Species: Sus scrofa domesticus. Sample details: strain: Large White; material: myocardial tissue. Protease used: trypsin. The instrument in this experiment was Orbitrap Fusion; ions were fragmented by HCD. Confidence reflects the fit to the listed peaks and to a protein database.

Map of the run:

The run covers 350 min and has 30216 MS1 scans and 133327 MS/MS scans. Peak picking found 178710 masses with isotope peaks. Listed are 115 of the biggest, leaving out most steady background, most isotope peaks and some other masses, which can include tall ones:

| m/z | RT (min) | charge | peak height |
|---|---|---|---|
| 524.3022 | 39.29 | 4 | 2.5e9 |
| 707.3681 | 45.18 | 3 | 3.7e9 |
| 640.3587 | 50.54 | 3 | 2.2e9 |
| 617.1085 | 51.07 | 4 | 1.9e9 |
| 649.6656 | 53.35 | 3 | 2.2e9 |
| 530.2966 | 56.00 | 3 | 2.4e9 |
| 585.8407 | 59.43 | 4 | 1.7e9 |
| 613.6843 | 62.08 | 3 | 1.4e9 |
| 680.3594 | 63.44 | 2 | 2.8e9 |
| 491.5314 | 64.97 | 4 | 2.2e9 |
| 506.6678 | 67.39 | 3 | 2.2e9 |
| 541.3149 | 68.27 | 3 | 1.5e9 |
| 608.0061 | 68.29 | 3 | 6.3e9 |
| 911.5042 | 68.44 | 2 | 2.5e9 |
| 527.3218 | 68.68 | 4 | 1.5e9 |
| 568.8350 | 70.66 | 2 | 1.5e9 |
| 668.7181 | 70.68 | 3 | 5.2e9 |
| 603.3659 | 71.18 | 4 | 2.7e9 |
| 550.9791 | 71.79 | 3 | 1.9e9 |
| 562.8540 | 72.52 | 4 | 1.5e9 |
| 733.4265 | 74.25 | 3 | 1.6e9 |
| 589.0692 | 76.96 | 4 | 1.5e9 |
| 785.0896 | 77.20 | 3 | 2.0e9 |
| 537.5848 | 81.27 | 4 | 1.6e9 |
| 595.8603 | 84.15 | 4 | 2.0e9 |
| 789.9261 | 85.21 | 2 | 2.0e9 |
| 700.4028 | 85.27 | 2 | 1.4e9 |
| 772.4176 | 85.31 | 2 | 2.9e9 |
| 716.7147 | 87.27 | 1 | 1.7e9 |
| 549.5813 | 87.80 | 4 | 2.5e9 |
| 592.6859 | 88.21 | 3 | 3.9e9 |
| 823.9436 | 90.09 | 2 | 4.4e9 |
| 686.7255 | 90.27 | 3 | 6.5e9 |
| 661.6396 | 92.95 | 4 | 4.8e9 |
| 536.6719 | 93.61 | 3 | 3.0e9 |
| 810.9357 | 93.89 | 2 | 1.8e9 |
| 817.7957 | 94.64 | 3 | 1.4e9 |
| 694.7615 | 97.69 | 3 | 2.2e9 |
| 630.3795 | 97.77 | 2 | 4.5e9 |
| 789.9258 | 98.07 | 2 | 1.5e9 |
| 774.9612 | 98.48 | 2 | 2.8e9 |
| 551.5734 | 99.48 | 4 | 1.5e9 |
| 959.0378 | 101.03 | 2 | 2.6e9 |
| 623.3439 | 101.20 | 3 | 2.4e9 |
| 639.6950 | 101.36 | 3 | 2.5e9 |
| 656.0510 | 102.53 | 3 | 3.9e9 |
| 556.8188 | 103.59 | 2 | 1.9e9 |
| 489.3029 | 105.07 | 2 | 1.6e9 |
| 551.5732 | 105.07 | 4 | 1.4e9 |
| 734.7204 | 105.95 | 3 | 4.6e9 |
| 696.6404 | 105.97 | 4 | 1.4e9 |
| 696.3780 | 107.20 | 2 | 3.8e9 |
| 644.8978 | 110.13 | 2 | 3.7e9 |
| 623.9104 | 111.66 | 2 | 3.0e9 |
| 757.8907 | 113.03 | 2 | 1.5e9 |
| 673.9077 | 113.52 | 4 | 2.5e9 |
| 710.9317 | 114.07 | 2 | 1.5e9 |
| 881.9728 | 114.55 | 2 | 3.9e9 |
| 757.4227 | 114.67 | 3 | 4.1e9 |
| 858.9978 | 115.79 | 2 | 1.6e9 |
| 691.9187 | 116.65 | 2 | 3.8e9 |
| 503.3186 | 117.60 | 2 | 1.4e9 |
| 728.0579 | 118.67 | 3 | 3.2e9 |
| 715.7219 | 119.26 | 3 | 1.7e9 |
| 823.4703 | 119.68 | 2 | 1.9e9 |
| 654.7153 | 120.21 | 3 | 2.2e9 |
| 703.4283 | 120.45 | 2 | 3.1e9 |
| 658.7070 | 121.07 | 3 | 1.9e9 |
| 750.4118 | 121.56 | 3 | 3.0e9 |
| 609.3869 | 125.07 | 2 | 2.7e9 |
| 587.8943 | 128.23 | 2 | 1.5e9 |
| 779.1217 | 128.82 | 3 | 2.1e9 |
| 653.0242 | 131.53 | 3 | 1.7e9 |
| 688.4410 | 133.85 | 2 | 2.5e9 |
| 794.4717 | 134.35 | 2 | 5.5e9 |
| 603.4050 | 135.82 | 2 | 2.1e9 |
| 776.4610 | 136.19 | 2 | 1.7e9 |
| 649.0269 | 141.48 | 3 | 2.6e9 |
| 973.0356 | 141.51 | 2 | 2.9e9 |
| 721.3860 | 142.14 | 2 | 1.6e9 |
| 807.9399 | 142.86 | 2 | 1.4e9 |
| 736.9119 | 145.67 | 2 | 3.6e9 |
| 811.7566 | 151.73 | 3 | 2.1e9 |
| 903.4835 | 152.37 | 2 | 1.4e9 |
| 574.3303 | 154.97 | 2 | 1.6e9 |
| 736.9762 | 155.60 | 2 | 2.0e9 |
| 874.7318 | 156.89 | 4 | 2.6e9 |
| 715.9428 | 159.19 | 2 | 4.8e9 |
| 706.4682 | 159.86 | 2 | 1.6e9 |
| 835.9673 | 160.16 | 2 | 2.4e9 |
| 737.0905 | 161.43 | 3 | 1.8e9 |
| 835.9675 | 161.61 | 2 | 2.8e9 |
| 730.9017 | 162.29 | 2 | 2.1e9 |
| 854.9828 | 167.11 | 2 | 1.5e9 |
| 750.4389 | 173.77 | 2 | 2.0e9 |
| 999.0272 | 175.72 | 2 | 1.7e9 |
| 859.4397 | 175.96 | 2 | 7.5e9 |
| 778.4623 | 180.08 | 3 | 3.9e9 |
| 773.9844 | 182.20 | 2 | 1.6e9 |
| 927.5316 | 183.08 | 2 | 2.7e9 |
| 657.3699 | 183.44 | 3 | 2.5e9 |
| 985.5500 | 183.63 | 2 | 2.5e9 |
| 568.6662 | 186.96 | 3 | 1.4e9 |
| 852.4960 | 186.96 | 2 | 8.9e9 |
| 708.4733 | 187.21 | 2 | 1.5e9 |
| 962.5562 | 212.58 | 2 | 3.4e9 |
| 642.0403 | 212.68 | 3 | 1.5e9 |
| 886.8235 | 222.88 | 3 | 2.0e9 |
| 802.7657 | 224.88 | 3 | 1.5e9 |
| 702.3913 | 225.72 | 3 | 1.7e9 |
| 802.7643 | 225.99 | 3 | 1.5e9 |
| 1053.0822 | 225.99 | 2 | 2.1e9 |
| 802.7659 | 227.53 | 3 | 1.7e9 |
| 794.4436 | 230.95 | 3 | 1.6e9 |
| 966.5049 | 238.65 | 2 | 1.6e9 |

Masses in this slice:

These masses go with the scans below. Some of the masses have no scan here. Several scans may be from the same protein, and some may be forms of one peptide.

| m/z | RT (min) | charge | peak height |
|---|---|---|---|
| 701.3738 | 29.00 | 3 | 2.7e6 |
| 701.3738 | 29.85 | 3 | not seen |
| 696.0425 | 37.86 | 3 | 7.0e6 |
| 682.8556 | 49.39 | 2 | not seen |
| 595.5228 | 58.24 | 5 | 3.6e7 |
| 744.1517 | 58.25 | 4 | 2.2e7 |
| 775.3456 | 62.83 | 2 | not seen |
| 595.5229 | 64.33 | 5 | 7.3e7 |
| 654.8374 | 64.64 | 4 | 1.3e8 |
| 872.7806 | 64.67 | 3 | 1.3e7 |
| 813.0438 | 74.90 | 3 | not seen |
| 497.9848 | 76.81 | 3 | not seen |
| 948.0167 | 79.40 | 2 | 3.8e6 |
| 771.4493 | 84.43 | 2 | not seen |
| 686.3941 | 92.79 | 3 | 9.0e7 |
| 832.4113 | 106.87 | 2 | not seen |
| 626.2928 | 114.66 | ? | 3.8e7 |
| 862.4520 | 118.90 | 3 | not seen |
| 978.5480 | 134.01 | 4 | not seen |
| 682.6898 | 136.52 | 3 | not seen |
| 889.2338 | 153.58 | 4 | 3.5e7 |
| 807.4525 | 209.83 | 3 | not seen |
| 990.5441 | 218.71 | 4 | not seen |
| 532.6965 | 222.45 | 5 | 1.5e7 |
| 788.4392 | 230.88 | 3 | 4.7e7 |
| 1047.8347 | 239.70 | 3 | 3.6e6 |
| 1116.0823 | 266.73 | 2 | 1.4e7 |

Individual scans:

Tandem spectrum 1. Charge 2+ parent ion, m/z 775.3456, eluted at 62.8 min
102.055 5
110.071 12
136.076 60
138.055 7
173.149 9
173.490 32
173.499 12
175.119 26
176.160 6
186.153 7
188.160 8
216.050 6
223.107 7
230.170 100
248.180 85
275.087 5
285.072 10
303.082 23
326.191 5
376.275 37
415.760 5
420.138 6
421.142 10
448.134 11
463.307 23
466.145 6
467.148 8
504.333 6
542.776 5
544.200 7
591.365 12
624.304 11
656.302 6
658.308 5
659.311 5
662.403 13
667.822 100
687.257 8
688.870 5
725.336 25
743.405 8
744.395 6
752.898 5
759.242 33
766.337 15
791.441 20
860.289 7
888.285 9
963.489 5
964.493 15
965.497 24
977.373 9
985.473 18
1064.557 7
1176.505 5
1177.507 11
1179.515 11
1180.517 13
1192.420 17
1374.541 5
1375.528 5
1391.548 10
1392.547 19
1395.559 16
Match: unassigned

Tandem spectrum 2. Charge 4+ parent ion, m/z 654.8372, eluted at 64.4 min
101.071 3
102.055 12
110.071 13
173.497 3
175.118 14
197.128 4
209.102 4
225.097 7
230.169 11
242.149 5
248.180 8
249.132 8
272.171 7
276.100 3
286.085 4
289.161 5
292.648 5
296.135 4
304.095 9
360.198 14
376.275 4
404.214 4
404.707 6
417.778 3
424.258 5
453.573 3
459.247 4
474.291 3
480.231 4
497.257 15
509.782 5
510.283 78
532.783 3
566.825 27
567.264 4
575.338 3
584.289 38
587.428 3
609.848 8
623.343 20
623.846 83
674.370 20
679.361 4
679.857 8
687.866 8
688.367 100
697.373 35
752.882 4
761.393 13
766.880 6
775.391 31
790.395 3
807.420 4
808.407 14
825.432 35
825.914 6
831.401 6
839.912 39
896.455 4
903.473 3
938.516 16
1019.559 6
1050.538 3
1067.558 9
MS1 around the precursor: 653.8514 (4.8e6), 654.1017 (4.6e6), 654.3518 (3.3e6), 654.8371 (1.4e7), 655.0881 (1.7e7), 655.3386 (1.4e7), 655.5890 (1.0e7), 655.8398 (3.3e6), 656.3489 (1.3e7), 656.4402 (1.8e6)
Match: (+229.16)-K(+229.16)MEGDLNEM(+15.99)EIQLNHANR
Confidence in the match: secure
Protein: Myosin-2 (MYH2, Q9TV63) (or a close relative)
Marked peaks: imm. Q = 101.071, imm. E = 102.055, imm. H = 110.071, y1 = 175.118, int. HA = 209.102, whole tag = 230.169, int. IQ = 242.149, y4++ = 249.132, y2 = 289.161, y3 = 360.198, b3++ = 424.258, y4-NH3 = 480.231, y4 = 497.257, b5++ = 510.283, b6++ = 566.825, b1 = 587.428, b7++ = 623.846, b8-H2O++ = 679.361, b8-NH3++ = 679.857, b8++ = 688.367, b9-H2O++ = 752.882, b5 = 1019.559

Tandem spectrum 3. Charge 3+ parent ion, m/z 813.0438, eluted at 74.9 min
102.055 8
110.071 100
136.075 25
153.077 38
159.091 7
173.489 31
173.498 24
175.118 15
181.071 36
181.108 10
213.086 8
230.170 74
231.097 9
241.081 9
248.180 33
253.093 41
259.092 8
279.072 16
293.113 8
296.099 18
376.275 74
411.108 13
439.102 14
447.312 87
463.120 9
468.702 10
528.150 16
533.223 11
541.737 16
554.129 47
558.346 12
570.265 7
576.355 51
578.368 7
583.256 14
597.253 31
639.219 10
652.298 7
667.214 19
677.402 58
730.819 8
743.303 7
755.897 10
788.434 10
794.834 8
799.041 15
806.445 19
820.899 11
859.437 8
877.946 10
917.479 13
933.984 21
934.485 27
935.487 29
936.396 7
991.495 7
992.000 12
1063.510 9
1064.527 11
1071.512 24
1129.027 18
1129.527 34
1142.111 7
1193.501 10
Match: HDC(+57.02)DLLREQYEEEQESK(+229.16)
Confidence in the match: uncertain
Protein: Myosin-2 (MYH2, Q9TV63), if the peptide is right
Marked peaks: imm. E = 102.055, imm. H = 110.071, imm. Y = 136.075, whole tag = 230.170, b2 = 253.093, y1 = 376.275, b4 = 528.150, b12++ = 794.834

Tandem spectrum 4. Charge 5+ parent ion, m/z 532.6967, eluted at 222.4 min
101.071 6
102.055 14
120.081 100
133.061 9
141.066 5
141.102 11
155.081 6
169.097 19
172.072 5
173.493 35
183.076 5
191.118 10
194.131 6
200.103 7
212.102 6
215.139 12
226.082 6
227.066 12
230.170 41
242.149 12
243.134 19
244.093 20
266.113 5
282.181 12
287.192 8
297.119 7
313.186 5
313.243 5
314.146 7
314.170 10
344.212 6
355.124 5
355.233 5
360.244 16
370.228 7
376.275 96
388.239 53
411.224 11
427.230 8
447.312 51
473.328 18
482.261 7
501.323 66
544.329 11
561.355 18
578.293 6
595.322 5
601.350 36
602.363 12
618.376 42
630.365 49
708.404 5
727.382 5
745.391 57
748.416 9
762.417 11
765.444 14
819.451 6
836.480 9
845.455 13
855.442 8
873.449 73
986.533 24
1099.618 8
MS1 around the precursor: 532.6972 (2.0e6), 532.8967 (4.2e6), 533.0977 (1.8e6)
Match: (+229.16)-GTLEDQIIQANPALEAFGNAK(+229.16) with an M+1 precursor
Confidence in the match: favoured
Close rivals: (+229.16)-GTLEDQIISANPLLEAFGNAK(+229.16), outside chance
More than one sequence is compatible with the scan.
Protein: Myosin-7 (MYH7, P79293), if the peptide is right
Marked peaks for the leading candidate: imm. Q = 101.071, imm. E = 102.055, imm. F = 120.081, int. PA-CO = 141.102, int. PA = 169.097, int. GN = 172.072, int. QA = 200.103, int. NP = 212.102, int. TL = 215.139, whole tag = 230.170, int. QI = 242.149, int. LE = 243.134, int. DQ = 244.093, int. PAL = 282.181, b1 = 287.192, int. IQA = 313.186, int. QAN = 314.146, int. ALE = 314.170, int. QII = 355.233, a2 = 360.244, b2-H2O = 370.228, y1 = 376.275, b2 = 388.239, int. PALE = 411.224, int. IQAN = 427.230, y2 = 447.312, a3 = 473.328, int. PALEA = 482.261, b3 = 501.323, y3-NH3 = 544.329, y3 = 561.355, y4-NH3 = 601.350, y4 = 618.376, b4 = 630.365, b5-H2O = 727.382, b5 = 745.391, y5-NH3 = 748.416, y5 = 765.444, y6-NH3 = 819.451, y6 = 836.480, a6 = 845.455, b6-H2O = 855.442, b6 = 873.449, b7 = 986.533, b8 = 1099.618

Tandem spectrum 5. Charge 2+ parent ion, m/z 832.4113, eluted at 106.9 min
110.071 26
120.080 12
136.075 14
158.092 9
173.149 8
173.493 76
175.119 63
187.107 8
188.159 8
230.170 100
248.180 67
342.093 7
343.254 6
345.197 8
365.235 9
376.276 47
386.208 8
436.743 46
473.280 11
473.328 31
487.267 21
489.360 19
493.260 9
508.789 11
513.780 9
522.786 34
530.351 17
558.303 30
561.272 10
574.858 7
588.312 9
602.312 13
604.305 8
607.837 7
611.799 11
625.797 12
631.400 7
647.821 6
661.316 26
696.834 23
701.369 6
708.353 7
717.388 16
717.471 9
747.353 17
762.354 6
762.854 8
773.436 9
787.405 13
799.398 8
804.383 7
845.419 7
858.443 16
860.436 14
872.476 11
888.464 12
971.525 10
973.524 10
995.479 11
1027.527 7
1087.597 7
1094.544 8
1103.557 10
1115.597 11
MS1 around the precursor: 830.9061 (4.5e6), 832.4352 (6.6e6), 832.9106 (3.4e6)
Match: (+229.16)-DSEWILSGEAGDR
Confidence in the match: probable
Protein: CD151 molecule (Raph blood group) (A0A8D0NRK8)
Marked peaks: y1-NH3 = 158.092, y1 = 175.119, whole tag = 230.170, b1 = 345.197, b3 = 561.272, b4 = 747.353, y8 = 804.383, b5 = 860.436, b6 = 973.524, y10 = 1103.557
Likely co-fragmented peptide: (+229.16)-RGTGGVDTAAVADVYDISNIDR, 3+, precursor 832.10. Ions: y5 = 604.305, y6 = 717.388, b7 = 872.476, y8 = 995.479, y9 = 1094.544, b10 = 1115.597

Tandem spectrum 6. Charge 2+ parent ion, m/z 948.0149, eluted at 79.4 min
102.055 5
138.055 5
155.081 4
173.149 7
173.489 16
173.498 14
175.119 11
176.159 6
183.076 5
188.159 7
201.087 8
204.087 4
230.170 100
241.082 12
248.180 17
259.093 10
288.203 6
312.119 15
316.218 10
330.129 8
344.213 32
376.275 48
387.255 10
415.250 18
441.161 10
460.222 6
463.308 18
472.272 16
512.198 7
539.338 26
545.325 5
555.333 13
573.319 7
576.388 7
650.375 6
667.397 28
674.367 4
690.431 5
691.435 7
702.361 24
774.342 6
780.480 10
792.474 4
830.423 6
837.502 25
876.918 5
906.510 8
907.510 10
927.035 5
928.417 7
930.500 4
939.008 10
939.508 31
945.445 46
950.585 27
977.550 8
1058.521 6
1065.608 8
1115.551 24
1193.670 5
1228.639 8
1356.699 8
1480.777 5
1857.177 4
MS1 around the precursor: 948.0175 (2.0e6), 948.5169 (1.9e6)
Match: (+229.16)-NAGTEQDLGIQYK(+229.16)
Confidence in the match: secure
Protein: Catenin alpha-1 (CTNNA1, A0A8D0SRV0)
Marked peaks: imm. E = 102.055, whole tag = 230.170, a1 = 316.218, b1 = 344.213, y1 = 376.275, a2 = 387.255, b2 = 415.250, b3 = 472.272, y2 = 539.338, a4 = 545.325, b4 = 573.319, y3-NH3 = 650.375, y3 = 667.397, a5 = 674.367, b5 = 702.361, y4 = 780.480, b6 = 830.423, y5 = 837.502, b7-NH3 = 928.417, precursor-H2O++ = 939.008, precursor-NH3++ = 939.508, b7 = 945.445, y6 = 950.585, b8 = 1058.521, y7 = 1065.608, b9 = 1115.551, y8 = 1193.670, b10 = 1228.639, b11 = 1356.699, y11 = 1480.777

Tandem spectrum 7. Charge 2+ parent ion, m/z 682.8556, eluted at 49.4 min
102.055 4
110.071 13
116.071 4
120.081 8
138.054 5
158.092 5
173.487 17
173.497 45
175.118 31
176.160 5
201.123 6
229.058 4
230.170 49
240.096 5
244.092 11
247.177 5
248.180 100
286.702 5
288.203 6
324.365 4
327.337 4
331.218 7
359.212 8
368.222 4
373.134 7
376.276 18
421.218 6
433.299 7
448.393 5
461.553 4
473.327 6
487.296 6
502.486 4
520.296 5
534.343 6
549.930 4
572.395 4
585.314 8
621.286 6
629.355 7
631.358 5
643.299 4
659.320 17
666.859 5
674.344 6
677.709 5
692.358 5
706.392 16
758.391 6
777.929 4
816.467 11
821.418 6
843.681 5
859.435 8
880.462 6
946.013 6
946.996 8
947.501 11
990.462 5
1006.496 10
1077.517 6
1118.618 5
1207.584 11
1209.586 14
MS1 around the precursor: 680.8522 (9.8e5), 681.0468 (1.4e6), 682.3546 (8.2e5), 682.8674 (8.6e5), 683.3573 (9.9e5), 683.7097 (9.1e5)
Match: (+229.16)-EGQDVTMSIR
Confidence in the match: secure
Protein: non-specific serine/threonine protein kinase (SPEG, A0A8D0NHJ2)
Marked peaks: imm. E = 102.055, y1-NH3 = 158.092, y1 = 175.118, whole tag = 230.170, y2 = 288.203, a1 = 331.218, b1 = 359.212, b4 = 659.320, precursor-NH3++ = 674.344, y6 = 706.392, b5 = 758.391, y7 = 821.418, b6 = 859.435, y9 = 1006.496, b8 = 1077.517

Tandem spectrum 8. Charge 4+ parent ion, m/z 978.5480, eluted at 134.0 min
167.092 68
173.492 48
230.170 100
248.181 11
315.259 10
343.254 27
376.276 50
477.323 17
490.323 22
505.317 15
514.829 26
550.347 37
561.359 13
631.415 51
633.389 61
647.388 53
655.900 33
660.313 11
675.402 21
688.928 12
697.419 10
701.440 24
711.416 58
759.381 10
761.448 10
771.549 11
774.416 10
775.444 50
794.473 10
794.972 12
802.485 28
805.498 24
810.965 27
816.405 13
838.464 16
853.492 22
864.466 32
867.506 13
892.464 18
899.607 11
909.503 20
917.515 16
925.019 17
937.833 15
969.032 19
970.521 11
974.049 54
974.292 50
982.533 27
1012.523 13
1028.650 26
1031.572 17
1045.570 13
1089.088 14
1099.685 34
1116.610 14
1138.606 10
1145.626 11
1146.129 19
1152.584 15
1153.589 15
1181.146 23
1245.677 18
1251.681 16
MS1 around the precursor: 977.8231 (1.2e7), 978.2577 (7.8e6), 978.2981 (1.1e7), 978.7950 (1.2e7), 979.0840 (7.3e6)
Match: (+229.16)-K(+229.16)ALQEAHQQT(+27.99)LDDLQAEEDK(+229.16)VNTLTK(+229.16)
Confidence in the match: favoured
Protein: Myosin-2 (MYH2, Q9TV63) (or a close relative), if the peptide is right
Marked peaks: whole tag = 230.170, y1 = 376.276, y2 = 477.323, b5++ = 514.829, b6++ = 550.347, y7++ = 631.415, y8++ = 688.928, b3 = 771.549, y5 = 805.498, y11++ = 853.492, b4 = 899.607, y12++ = 917.515, precursor-NH3++++ = 974.292, b5 = 1028.650, y14++ = 1031.572, y15++ = 1089.088, b6 = 1099.685, y16++ = 1145.626, y16++ isotope = 1146.129

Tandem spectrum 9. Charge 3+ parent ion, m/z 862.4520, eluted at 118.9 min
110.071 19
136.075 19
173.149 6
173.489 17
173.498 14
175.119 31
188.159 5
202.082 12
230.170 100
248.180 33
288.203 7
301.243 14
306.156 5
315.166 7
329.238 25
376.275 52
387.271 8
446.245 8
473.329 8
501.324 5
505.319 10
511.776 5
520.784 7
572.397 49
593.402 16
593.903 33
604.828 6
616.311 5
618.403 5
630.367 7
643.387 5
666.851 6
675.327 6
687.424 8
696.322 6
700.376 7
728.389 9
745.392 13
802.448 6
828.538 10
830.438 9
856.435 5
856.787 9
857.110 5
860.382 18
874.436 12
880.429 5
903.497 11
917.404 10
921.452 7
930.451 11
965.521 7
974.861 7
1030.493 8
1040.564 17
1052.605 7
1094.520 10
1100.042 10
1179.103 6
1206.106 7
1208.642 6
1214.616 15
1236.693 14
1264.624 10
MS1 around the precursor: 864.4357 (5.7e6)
Match: (+229.16)-GAEEEDGIYRPSPAGTPLELVR
Confidence in the match: probable
Protein: non-specific serine/threonine protein kinase (SPEG, A0A8D0NHJ2)
Marked peaks: imm. Y = 136.075, y1 = 175.119, whole tag = 230.170, y3 = 387.271, b4 = 616.311, b10++ = 675.327, b6 = 860.382, b7 = 917.404, b16-H2O++ = 921.452, b16++ = 930.451, b8 = 1030.493, y10 = 1052.605, b19++ = 1100.042, b21++ = 1206.106, y12 = 1236.693

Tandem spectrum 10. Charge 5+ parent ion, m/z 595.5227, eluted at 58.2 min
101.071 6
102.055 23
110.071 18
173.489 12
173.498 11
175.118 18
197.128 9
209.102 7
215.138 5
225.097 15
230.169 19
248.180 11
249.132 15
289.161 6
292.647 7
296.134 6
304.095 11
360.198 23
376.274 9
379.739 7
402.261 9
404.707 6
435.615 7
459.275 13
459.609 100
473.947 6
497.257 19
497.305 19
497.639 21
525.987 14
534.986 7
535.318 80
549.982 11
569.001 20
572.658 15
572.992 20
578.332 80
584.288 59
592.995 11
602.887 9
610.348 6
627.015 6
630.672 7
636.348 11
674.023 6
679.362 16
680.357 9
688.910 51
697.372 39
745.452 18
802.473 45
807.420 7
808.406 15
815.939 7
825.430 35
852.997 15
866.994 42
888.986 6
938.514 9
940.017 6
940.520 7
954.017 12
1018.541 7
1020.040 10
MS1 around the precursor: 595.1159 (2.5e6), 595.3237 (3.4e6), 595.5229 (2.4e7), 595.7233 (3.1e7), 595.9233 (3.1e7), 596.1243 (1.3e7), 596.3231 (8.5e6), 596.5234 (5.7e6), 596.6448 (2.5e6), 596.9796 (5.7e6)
Relative to scan 2, the neutral mass is about 357.26 Da heavier. Shared peaks include that scan's y1, y2, y3, y4 and y4++. Moved by the same mass, divided by the ion's charge: scan 2's b3++ to 602.887 (b4++ here), b5++ to 688.910 (b6++ here), b6++ to 745.452 (b7++ here), b7++ to 802.473 (b8++ here), b8++ to 866.994 (b9++ here).
Match: (+229.16)-K(+229.16)K(+229.16)MEGDLNEM(+15.99)EIQLNHANR
Confidence in the match: secure
Protein: Myosin-2 (MYH2, Q9TV63) (or a close relative)
Marked peaks: imm. Q = 101.071, imm. E = 102.055, imm. H = 110.071, y1 = 175.118, int. HA = 209.102, whole tag = 230.169, y4++ = 249.132, y2 = 289.161, y3 = 360.198, b4+++ = 402.261, b6+++ = 459.609, y4 = 497.257, b7+++ = 497.305, b7+++ isotope = 497.639, b8+++ = 535.318, b9+++ = 578.332, b4++ = 602.887, b6++ = 688.910, b7++ = 745.452, b8++ = 802.473, b9++ = 866.994, b10++ = 940.520

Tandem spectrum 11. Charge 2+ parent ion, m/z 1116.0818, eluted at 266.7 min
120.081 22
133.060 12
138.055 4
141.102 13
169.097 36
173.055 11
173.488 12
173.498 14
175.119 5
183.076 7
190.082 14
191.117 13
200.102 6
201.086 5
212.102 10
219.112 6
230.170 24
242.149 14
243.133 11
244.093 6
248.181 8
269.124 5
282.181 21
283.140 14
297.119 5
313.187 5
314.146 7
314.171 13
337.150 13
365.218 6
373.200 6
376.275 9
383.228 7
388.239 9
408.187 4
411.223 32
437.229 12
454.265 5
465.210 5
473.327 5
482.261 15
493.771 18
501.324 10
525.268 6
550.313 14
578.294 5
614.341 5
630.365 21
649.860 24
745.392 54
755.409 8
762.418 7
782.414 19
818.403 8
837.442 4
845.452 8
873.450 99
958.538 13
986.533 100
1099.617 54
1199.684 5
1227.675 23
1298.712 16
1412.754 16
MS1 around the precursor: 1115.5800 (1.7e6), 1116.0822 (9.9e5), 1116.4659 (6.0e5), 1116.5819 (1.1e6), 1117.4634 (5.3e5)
Match: (+229.16)-GTLEDQIISANPLLEAFGN
Confidence in the match: probable
Protein: Myosin-2 (MYH2, Q9TV63) (or a close relative)
Marked peaks: imm. F = 120.081, y1 = 133.060, y2-NH3 = 173.055, int. EA-H2O = 183.076, y2 = 190.082, int. AF-CO = 191.117, int. EA = 201.086, int. NP = 212.102, int. AF = 219.112, whole tag = 230.170, int. QI = 242.149, int. LE = 243.133, int. DQ = 244.093, int. ANP = 283.140, int. LEA = 314.171, y3 = 337.150, b2 = 388.239, y4 = 408.187, a3 = 473.327, b3 = 501.324, b4 = 630.365, b5 = 745.392, a6 = 845.452, b6 = 873.450, a7 = 958.538, b7 = 986.533, b8 = 1099.617

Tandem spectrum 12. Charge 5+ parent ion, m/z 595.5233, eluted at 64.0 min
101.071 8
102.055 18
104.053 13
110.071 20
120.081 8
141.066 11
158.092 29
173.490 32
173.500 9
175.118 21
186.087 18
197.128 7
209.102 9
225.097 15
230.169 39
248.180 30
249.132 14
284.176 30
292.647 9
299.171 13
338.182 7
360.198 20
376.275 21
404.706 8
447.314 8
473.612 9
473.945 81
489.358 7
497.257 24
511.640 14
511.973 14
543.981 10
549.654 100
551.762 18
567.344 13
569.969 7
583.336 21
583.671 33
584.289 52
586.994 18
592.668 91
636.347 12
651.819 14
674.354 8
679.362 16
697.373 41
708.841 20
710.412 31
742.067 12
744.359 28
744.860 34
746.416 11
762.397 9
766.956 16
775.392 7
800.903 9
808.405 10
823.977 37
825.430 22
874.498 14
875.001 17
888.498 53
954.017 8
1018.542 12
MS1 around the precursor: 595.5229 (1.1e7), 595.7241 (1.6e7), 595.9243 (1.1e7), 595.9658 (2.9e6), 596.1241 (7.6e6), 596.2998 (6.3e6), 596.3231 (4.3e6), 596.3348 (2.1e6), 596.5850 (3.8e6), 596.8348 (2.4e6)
Match: (+229.16)-K(+229.16)K(+229.16)M(+15.99)EGDLNEMEIQLNHANR
Confidence in the match: uncertain
Close rivals: (+229.16)-K(+229.16)K(+229.16)MEGDLNEM(+15.99)EIQLNHANR, outside chance
These differ only in where the modification sits.
Protein: Myosin-2 (MYH2, Q9TV63) (or a close relative), if the peptide is right
Marked peaks for the leading candidate: imm. Q = 101.071, imm. E = 102.055, imm. M = 104.053, imm. H = 110.071, y1-NH3 = 158.092, y1 = 175.118, whole tag = 230.169, y4++ = 249.132, y3 = 360.198, y4 = 497.257, b9+++ = 583.671, b9++ = 875.001

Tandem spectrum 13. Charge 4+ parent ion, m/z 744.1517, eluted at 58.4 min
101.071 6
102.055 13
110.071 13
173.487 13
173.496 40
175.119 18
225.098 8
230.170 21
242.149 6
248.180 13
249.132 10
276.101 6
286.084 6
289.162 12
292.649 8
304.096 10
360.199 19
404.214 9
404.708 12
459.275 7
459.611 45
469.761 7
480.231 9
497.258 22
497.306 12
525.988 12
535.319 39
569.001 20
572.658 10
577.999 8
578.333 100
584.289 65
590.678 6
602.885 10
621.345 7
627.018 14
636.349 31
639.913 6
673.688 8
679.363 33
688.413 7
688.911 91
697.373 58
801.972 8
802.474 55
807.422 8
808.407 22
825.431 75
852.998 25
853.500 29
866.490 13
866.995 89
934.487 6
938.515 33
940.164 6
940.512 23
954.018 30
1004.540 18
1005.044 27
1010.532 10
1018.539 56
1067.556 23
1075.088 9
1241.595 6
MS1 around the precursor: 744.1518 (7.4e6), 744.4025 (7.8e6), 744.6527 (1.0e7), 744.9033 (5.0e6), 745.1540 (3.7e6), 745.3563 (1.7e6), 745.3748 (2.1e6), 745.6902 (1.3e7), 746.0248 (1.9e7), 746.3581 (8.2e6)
Same neutral mass as scan 10, in a different charge state and at about the same time. Recurring here: that scan's b9++, b9+++, b10++, y1, y2, y3, y4 and y4++.
Match: (+229.16)-K(+229.16)K(+229.16)MEGDLNEM(+15.99)EIQLNHANR
Confidence in the match: secure
Protein: Myosin-2 (MYH2, Q9TV63) (or a close relative)
Marked peaks: imm. Q = 101.071, imm. E = 102.055, imm. H = 110.071, y1 = 175.119, whole tag = 230.170, int. IQ = 242.149, y4++ = 249.132, y2 = 289.162, y3 = 360.199, b6+++ = 459.611, y4-NH3 = 480.231, y4 = 497.258, b7+++ = 497.306, b8+++ = 535.319, b9+++ = 578.333, b4++ = 602.885, b6++ = 688.911, b8++ = 802.474, b9++ = 866.995, b10++ = 940.512, b11++ = 1005.044, y10 = 1241.595

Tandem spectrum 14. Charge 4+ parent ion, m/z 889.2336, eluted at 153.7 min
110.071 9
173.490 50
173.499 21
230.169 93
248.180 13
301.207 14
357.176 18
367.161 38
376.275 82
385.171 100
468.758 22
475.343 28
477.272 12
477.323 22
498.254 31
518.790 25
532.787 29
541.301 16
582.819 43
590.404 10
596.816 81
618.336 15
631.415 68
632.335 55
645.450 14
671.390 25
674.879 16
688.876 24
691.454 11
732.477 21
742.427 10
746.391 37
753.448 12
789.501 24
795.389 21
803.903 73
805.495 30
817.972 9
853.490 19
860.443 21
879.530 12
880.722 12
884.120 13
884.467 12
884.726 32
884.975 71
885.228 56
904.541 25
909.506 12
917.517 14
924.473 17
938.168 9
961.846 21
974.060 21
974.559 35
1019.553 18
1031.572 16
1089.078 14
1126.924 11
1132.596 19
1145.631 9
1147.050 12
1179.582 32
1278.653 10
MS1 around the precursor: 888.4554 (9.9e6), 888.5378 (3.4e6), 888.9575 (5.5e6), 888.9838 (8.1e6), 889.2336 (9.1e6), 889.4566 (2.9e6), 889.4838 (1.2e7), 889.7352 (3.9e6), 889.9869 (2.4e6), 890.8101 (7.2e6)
Match: (+229.16)-ALQEAHQQT(+27.99)LDDLQAEEDK(+229.16)VNTLTK(+229.16)
Confidence in the match: probable
Protein: Myosin-2 (MYH2, Q9TV63) (or a close relative)
Marked peaks: imm. H = 110.071, whole tag = 230.169, b1 = 301.207, int. DLQ = 357.176, y1 = 376.275, y2 = 477.323, y3 = 590.404, y7++ = 631.415, b4 = 671.390, y4 = 691.454, b5 = 742.427, y9++ = 753.448, b12-H2O++ = 795.389, y5 = 805.495, y10++ = 817.972, y11++ = 853.490, b19+++ = 884.120, precursor-H2O++++ = 884.726, precursor-NH3++++ = 884.975, precursor-NH3++++ isotope = 885.228, y12++ = 917.517, y20+++ = 938.168, y21+++ = 961.846, y13++ = 974.060, y13++ isotope = 974.559, y14++ = 1031.572, y15++ = 1089.078, y16++ = 1145.631, b18++ = 1147.050

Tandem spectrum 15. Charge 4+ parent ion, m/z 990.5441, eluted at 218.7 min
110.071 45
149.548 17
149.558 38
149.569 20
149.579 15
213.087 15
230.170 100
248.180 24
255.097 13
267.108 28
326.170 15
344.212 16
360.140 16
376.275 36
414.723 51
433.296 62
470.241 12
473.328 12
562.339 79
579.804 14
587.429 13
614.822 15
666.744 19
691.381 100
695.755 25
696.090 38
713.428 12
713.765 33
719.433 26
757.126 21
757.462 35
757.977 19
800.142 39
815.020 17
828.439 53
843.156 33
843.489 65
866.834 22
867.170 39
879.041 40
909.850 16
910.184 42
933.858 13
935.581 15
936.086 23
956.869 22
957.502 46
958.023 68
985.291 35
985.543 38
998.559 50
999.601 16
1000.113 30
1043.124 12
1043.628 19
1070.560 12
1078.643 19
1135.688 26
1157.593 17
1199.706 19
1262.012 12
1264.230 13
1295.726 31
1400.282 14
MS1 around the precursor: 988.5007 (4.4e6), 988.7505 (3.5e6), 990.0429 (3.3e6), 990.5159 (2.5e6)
Match: (+229.16)-K(+229.16)QVEQEK(+229.16)SEIQAALEEAEASLEHEEGK(+229.16) with an M+3 precursor
Confidence in the match: probable
Protein: Myosin-2 (MYH2, Q9TV63) (or a close relative)
Marked peaks: imm. H = 110.071, whole tag = 230.170, int. EH = 267.108, y1 = 376.275, y5++ = 414.723, y2 = 433.296, y6-H2O++ = 470.241, y3 = 562.339, b1 = 587.429, y9++ = 614.822, y4 = 691.381, b14+++ = 757.462, y5 = 828.439, b16+++ = 843.489, b17+++ = 867.170, b18+++ = 910.184, b19+++ = 933.858, y6 = 957.502, precursor-H2O++++ = 985.291, precursor-NH3++++ = 985.543, b12++ = 1043.628, y7 = 1070.560, b14++ = 1135.688, y8 = 1157.593, b19++ = 1400.282

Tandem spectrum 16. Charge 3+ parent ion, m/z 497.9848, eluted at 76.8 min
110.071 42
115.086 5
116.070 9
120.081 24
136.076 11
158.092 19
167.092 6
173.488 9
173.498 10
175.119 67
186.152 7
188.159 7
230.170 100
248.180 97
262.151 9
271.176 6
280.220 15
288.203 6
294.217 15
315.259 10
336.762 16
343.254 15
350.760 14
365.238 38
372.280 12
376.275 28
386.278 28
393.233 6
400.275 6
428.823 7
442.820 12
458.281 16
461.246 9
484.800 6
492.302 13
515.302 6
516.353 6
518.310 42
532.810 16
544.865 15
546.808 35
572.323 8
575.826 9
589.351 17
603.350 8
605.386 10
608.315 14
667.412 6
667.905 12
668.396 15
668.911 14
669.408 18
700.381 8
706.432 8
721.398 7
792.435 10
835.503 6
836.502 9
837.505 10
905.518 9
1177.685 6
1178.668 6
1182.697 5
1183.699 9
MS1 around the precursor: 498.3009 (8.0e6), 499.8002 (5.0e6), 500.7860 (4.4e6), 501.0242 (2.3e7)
Match: (+229.16)-K(+229.16)IAIFGATGR
Confidence in the match: secure
Protein: Flavin reductase (NADPH) (BLVRB, A0A4X1SPS1)
Marked peaks: imm. F = 120.081, y1-NH3 = 158.092, y1 = 175.119, whole tag = 230.170, b1++ = 294.217, b2++ = 350.760, b3++ = 386.278, b4++ = 442.820, y5 = 461.246, b5++ = 516.353, b6++ = 544.865, y6 = 608.315, y7 = 721.398, y8 = 792.435, y9 = 905.518

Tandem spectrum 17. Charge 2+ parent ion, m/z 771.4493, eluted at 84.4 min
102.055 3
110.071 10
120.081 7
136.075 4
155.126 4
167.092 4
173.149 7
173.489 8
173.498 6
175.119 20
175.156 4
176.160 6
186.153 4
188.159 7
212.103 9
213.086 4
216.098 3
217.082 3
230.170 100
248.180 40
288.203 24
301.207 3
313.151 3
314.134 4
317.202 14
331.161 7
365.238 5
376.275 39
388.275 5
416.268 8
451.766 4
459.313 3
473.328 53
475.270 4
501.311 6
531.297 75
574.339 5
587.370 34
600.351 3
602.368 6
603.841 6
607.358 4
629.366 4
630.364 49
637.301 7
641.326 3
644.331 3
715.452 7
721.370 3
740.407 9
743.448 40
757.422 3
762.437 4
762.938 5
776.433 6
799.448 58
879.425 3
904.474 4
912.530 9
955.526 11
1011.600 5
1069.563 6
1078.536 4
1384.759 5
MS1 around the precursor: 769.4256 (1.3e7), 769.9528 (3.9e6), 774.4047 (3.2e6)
Match: (+229.16)-SVDVIPDNPK(+229.16)
Confidence in the match: secure
Protein: F-actin-capping protein subunit beta (CAPZB, A0A5K1U188)
Marked peaks: int. NP = 212.103, int. PD = 213.086, whole tag = 230.170, b1 = 317.202, y1 = 376.275, a2 = 388.275, b2 = 416.268, y2 = 473.328, b3 = 531.297, y3 = 587.370, a4 = 602.368, b4 = 630.364, a5 = 715.452, b5 = 743.448, precursor-H2O++ = 762.437, precursor-NH3++ = 762.938, y5 = 799.448, y6 = 912.530, b7 = 955.526, y7 = 1011.600, b8 = 1069.563

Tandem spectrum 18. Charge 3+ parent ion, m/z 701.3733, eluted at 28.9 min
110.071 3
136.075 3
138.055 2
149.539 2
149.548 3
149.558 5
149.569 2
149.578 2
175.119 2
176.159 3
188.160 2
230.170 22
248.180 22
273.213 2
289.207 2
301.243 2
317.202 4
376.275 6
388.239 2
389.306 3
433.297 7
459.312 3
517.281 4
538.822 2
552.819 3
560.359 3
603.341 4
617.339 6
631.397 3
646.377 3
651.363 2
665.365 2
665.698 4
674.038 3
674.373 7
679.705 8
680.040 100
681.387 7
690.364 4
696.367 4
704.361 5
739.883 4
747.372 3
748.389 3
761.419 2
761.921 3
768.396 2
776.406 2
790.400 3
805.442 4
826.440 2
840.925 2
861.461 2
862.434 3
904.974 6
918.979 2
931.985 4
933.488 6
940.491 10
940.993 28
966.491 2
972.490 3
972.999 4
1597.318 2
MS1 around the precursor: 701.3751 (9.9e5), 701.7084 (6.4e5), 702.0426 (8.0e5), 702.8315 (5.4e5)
Match: (+229.16)-SAESE(+57.02)K(+229.16)EMATM(+15.99)K(+229.16)
Confidence in the match: outside chance
Close rivals: (+229.16)-SAESEK(+229.16)E(+57.02)MATM(+15.99)K(+229.16), outside chance
These differ only in where the modification sits.
Protein: Myosin-2 (MYH2, Q9TV63), if the peptide is right
Marked peaks for the leading candidate: whole tag = 230.170, a1 = 289.207, b1 = 317.202, y1 = 376.275, b2 = 388.239, y2-CH4SO = 459.312, b3 = 517.281, y3-CH4SO = 560.359, y4-CH4SO = 631.397, precursor-CH4SO+++ = 680.040, b8++ = 704.361, b9++ = 739.883, b10++ = 790.400, y5 = 826.440

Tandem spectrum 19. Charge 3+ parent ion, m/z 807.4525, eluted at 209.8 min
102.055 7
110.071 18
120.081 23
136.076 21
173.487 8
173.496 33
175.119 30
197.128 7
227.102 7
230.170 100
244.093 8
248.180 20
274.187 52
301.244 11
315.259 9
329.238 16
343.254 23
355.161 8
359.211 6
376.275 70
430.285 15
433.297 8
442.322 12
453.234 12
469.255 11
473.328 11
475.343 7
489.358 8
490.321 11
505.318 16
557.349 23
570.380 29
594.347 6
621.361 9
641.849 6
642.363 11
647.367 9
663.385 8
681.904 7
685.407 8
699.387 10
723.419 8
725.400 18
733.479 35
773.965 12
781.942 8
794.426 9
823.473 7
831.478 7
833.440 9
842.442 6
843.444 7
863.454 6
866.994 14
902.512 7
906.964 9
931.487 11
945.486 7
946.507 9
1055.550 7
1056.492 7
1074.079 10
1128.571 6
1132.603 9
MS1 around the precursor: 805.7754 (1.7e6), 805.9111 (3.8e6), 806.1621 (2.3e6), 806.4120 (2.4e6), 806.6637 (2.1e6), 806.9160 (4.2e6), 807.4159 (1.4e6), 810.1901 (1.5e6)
Match: (+229.16)-ESQFLK(+229.16)EELVAAVEDVR
Confidence in the match: secure
Protein: Catenin alpha-1 (CTNNA1, A0A8D0SRV0)
Marked peaks: imm. E = 102.055, imm. F = 120.081, y1 = 175.119, whole tag = 230.170, y2 = 274.187, b1 = 359.211, b8++ = 725.400, b9++ = 781.942, b10++ = 831.478, b11++ = 866.994, b12++ = 902.512, b15++ = 1074.079

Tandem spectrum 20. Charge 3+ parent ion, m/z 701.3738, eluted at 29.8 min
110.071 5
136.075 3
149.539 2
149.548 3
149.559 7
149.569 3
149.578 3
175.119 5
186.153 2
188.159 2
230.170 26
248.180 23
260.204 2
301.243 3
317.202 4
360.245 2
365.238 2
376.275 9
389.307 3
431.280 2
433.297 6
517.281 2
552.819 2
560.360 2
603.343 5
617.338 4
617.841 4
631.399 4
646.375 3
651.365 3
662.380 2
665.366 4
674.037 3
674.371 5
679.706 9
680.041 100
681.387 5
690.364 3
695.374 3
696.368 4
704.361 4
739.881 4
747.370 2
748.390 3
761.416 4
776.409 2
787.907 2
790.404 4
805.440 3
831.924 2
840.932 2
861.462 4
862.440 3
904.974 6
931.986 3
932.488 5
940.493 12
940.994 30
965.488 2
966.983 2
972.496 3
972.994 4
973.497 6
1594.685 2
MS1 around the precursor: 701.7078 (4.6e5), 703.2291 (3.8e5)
Match: (+229.16)-SAESEK(+229.16)EM(+57.02)ATM(+15.99)K(+229.16)
Confidence in the match: outside chance
Close rivals: (+229.16)-SAESE(+57.02)K(+229.16)EMATM(+15.99)K(+229.16), outside chance; (+229.16)-SAESEK(+229.16)E(+57.02)MATM(+15.99)K(+229.16), outside chance
These differ only in where the modification sits.
Protein: Myosin-2 (MYH2, Q9TV63), if the peptide is right
Marked peaks for the leading candidate: whole tag = 230.170, b1 = 317.202, a2 = 360.245, y1 = 376.275, b3 = 517.281, y3-CH4SO = 560.360, y4-CH4SO = 631.399, precursor-CH4SO+++ = 680.041, precursor-H2O+++ = 695.374, b8++ = 704.361, b9++ = 739.881, b10++ = 790.404

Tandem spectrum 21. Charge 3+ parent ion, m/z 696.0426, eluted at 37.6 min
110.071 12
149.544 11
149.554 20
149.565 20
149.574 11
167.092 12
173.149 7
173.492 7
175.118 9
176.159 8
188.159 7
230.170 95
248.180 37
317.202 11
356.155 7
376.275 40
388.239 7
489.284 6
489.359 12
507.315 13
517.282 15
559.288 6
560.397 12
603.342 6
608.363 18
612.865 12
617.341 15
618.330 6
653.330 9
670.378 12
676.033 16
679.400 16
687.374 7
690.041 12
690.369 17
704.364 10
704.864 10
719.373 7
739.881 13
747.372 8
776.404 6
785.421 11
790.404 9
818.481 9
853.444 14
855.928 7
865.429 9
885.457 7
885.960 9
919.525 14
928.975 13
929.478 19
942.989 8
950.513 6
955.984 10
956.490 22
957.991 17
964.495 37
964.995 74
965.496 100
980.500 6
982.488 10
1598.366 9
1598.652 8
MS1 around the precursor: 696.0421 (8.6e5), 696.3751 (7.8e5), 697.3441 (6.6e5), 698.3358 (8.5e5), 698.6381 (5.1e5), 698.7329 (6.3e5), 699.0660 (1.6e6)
Match: (+229.16)-SAESEK(+229.16)EM(+57.02)ATMK(+229.16)
Confidence in the match: outside chance
Close rivals: (+229.16)-SAESE(+57.02)K(+229.16)EMATMK(+229.16), outside chance; (+229.16)-SAESEK(+229.16)E(+57.02)MATMK(+229.16), outside chance
These differ only in where the modification sits.
Protein: Myosin-2 (MYH2, Q9TV63), if the peptide is right
Marked peaks for the leading candidate: whole tag = 230.170, b1 = 317.202, y1 = 376.275, b2 = 388.239, a3 = 489.284, y2 = 507.315, b3 = 517.282, y3 = 608.363, y4 = 679.400, precursor-H2O+++ = 690.041, precursor-NH3+++ = 690.369, b8++ = 704.364, b8++ isotope = 704.864, b9++ = 739.881, y9++ = 785.421, b10++ = 790.404, b11++ = 855.928, y11++ = 885.457, y11++ isotope = 885.960

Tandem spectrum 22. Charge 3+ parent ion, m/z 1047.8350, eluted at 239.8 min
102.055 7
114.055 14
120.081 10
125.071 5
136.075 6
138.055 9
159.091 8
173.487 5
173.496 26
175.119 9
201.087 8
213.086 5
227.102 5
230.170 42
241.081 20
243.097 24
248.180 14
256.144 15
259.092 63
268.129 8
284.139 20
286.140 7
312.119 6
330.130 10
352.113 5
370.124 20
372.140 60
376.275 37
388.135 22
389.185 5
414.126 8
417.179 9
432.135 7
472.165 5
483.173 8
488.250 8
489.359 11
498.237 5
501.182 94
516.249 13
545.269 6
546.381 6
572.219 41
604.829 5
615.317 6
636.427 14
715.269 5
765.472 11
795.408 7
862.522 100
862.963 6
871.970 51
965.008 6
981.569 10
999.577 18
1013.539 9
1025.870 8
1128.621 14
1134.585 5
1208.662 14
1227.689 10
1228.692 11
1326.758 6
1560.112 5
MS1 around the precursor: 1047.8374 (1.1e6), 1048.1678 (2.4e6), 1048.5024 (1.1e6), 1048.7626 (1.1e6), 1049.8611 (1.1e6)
Match: (+42.01)-AEEEALGGDSDPWPSTMVVEHPEFLK(+229.16)
Confidence in the match: secure
Protein: Gelsolin (A0A8D1MTK0)
Marked peaks: imm. E = 102.055, b1 = 114.055, imm. F = 120.081, imm. W = 159.091, int. EA = 201.087, int. DP = 213.086, int. PE = 227.102, whole tag = 230.170, int. EE-H2O = 241.081, b2 = 243.097, int. PW-CO = 256.144, int. EE = 259.092, int. PST-H2O = 268.129, int. PW = 284.139, int. PST = 286.140, int. EEA-H2O = 312.119, int. EEA = 330.130, int. EEE-H2O = 370.124, b3 = 372.140, y1 = 376.275, int. EEE = 388.135, int. PSTM = 417.179, b4-H2O = 483.173, y2 = 489.359, b4 = 501.182, int. PSTMV = 516.249, b5 = 572.219, int. PSTMVV = 615.317, y3 = 636.427, y4 = 765.472, y5 = 862.522, y13-H2O++ = 862.963, y13++ = 871.970, y14++ = 965.008, y6-H2O = 981.569, y6 = 999.577, y15++ = 1013.539, y7 = 1128.621, y8 = 1227.689, y8 isotope = 1228.692, y9 = 1326.758

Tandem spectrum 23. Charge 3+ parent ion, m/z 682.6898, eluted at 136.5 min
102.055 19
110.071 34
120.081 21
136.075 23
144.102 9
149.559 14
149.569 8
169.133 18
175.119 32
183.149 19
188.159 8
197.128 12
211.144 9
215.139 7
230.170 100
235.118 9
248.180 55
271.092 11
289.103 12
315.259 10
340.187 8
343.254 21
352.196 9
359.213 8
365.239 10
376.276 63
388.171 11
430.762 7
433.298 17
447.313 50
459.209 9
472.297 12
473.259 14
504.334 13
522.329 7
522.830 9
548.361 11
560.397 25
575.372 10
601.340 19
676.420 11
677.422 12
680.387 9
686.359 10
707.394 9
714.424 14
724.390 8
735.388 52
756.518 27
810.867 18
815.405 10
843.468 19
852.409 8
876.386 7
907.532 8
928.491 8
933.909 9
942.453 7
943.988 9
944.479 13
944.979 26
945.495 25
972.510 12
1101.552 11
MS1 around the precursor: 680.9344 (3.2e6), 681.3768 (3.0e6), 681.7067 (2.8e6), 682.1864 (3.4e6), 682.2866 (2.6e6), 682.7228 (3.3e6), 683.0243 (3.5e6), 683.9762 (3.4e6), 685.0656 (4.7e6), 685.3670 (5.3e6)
Match: (+229.16)-IEELEEELEAERTAR
Confidence in the match: uncertain
Close rivals: (+229.16)-IEELEEEIEAERATR, uncertain
More than one sequence is compatible with the scan.
Marked peaks for the leading candidate: imm. E = 102.055, y1 = 175.119, whole tag = 230.170, a1 = 315.259, b1 = 343.254, y6++ = 352.196, b2 = 472.297, y8++ = 473.259, b3 = 601.340, y6-NH3 = 686.359, b4 = 714.424, y7-NH3 = 815.405, b5 = 843.468, y14++ = 852.409, y8-NH3 = 928.491, b6 = 972.510, b7 = 1101.552

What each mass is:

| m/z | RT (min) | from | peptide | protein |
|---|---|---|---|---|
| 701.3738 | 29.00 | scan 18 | (+229.16)-SAESE(+57.02)K(+229.16)EMATM(+15.99)K(+229.16) (only a guess) | MYH2, if the peptide is right |
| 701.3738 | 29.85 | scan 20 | (+229.16)-SAESEK(+229.16)EM(+57.02)ATM(+15.99)K(+229.16) (only a guess) | MYH2, if the peptide is right |
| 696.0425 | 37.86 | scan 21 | (+229.16)-SAESEK(+229.16)EM(+57.02)ATMK(+229.16) (only a guess) | MYH2, if the peptide is right |
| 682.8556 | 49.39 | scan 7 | (+229.16)-EGQDVTMSIR | SPEG |
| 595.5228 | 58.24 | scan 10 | (+229.16)-K(+229.16)K(+229.16)MEGDLNEM(+15.99)EIQLNHANR | MYH2 (or a close relative) |
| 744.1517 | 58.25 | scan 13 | (+229.16)-K(+229.16)K(+229.16)MEGDLNEM(+15.99)EIQLNHANR | MYH2 (or a close relative) |
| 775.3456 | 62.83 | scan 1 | unknown | - |
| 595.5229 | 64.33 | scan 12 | (+229.16)-K(+229.16)K(+229.16)M(+15.99)EGDLNEMEIQLNHANR (only a guess) | MYH2 (or a close relative), if the peptide is right |
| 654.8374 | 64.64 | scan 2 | (+229.16)-K(+229.16)MEGDLNEM(+15.99)EIQLNHANR | MYH2 (or a close relative) |
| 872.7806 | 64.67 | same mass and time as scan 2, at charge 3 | (+229.16)-K(+229.16)MEGDLNEM(+15.99)EIQLNHANR | MYH2 (or a close relative) |
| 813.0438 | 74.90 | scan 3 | HDC(+57.02)DLLREQYEEEQESK(+229.16) (only a guess) | MYH2, if the peptide is right |
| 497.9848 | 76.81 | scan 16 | (+229.16)-K(+229.16)IAIFGATGR | BLVRB |
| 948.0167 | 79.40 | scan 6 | (+229.16)-NAGTEQDLGIQYK(+229.16) | CTNNA1 |
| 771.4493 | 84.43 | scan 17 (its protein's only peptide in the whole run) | (+229.16)-SVDVIPDNPK(+229.16) | CAPZB (rests on one peptide) |
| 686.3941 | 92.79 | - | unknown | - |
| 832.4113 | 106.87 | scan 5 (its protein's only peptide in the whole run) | (+229.16)-DSEWILSGEAGDR | CD151 molecule (Raph blood group) (A0A8D0NRK8) (rests on one peptide) |
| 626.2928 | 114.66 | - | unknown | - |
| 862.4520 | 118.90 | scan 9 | (+229.16)-GAEEEDGIYRPSPAGTPLELVR | SPEG |
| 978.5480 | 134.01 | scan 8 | (+229.16)-K(+229.16)ALQEAHQQT(+27.99)LDDLQAEEDK(+229.16)VNTLTK(+229.16) (uncertain) | MYH2 (or a close relative), if the peptide is right |
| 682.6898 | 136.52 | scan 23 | (+229.16)-IEELEEELEAERTAR (only a guess) | - |
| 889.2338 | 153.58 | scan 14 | (+229.16)-ALQEAHQQT(+27.99)LDDLQAEEDK(+229.16)VNTLTK(+229.16) | MYH2 (or a close relative) |
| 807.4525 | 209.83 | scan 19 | (+229.16)-ESQFLK(+229.16)EELVAAVEDVR | CTNNA1 |
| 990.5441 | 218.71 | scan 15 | (+229.16)-K(+229.16)QVEQEK(+229.16)SEIQAALEEAEASLEHEEGK(+229.16) with an M+3 precursor | MYH2 (or a close relative) |
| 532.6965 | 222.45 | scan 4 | (+229.16)-GTLEDQIIQANPALEAFGNAK(+229.16) with an M+1 precursor (uncertain) | MYH7, if the peptide is right |
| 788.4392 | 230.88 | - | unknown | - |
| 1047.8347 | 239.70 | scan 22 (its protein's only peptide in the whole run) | (+42.01)-AEEEALGGDSDPWPSTMVVEHPEFLK(+229.16) | Gelsolin (A0A8D1MTK0) (rests on one peptide) |
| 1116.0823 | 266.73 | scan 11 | (+229.16)-GTLEDQIISANPLLEAFGN | MYH2 (or a close relative) |

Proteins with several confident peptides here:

- Scans 2, 10, 11, 13, 14 and 15: 5 peptides of Myosin-2 (MYH2, Q9TV63). These scans cover residues 217-235, 1002-1026, 1535-1561 and 1620-1638 of its 1939 residues. Each could also come from a close relative. Scans 3, 8, 12, 18, 20 and 21 may belong here too.
- Scans 6 and 19: 2 peptides of Catenin alpha-1 (CTNNA1, A0A8D0SRV0). These scans cover residues 266-282 and 350-362 of its 1090 residues.
- Scans 7 and 9: 2 peptides of non-specific serine/threonine protein kinase (SPEG, A0A8D0NHJ2). These scans cover residues 880-889 and 2365-2386 of its 3268 residues.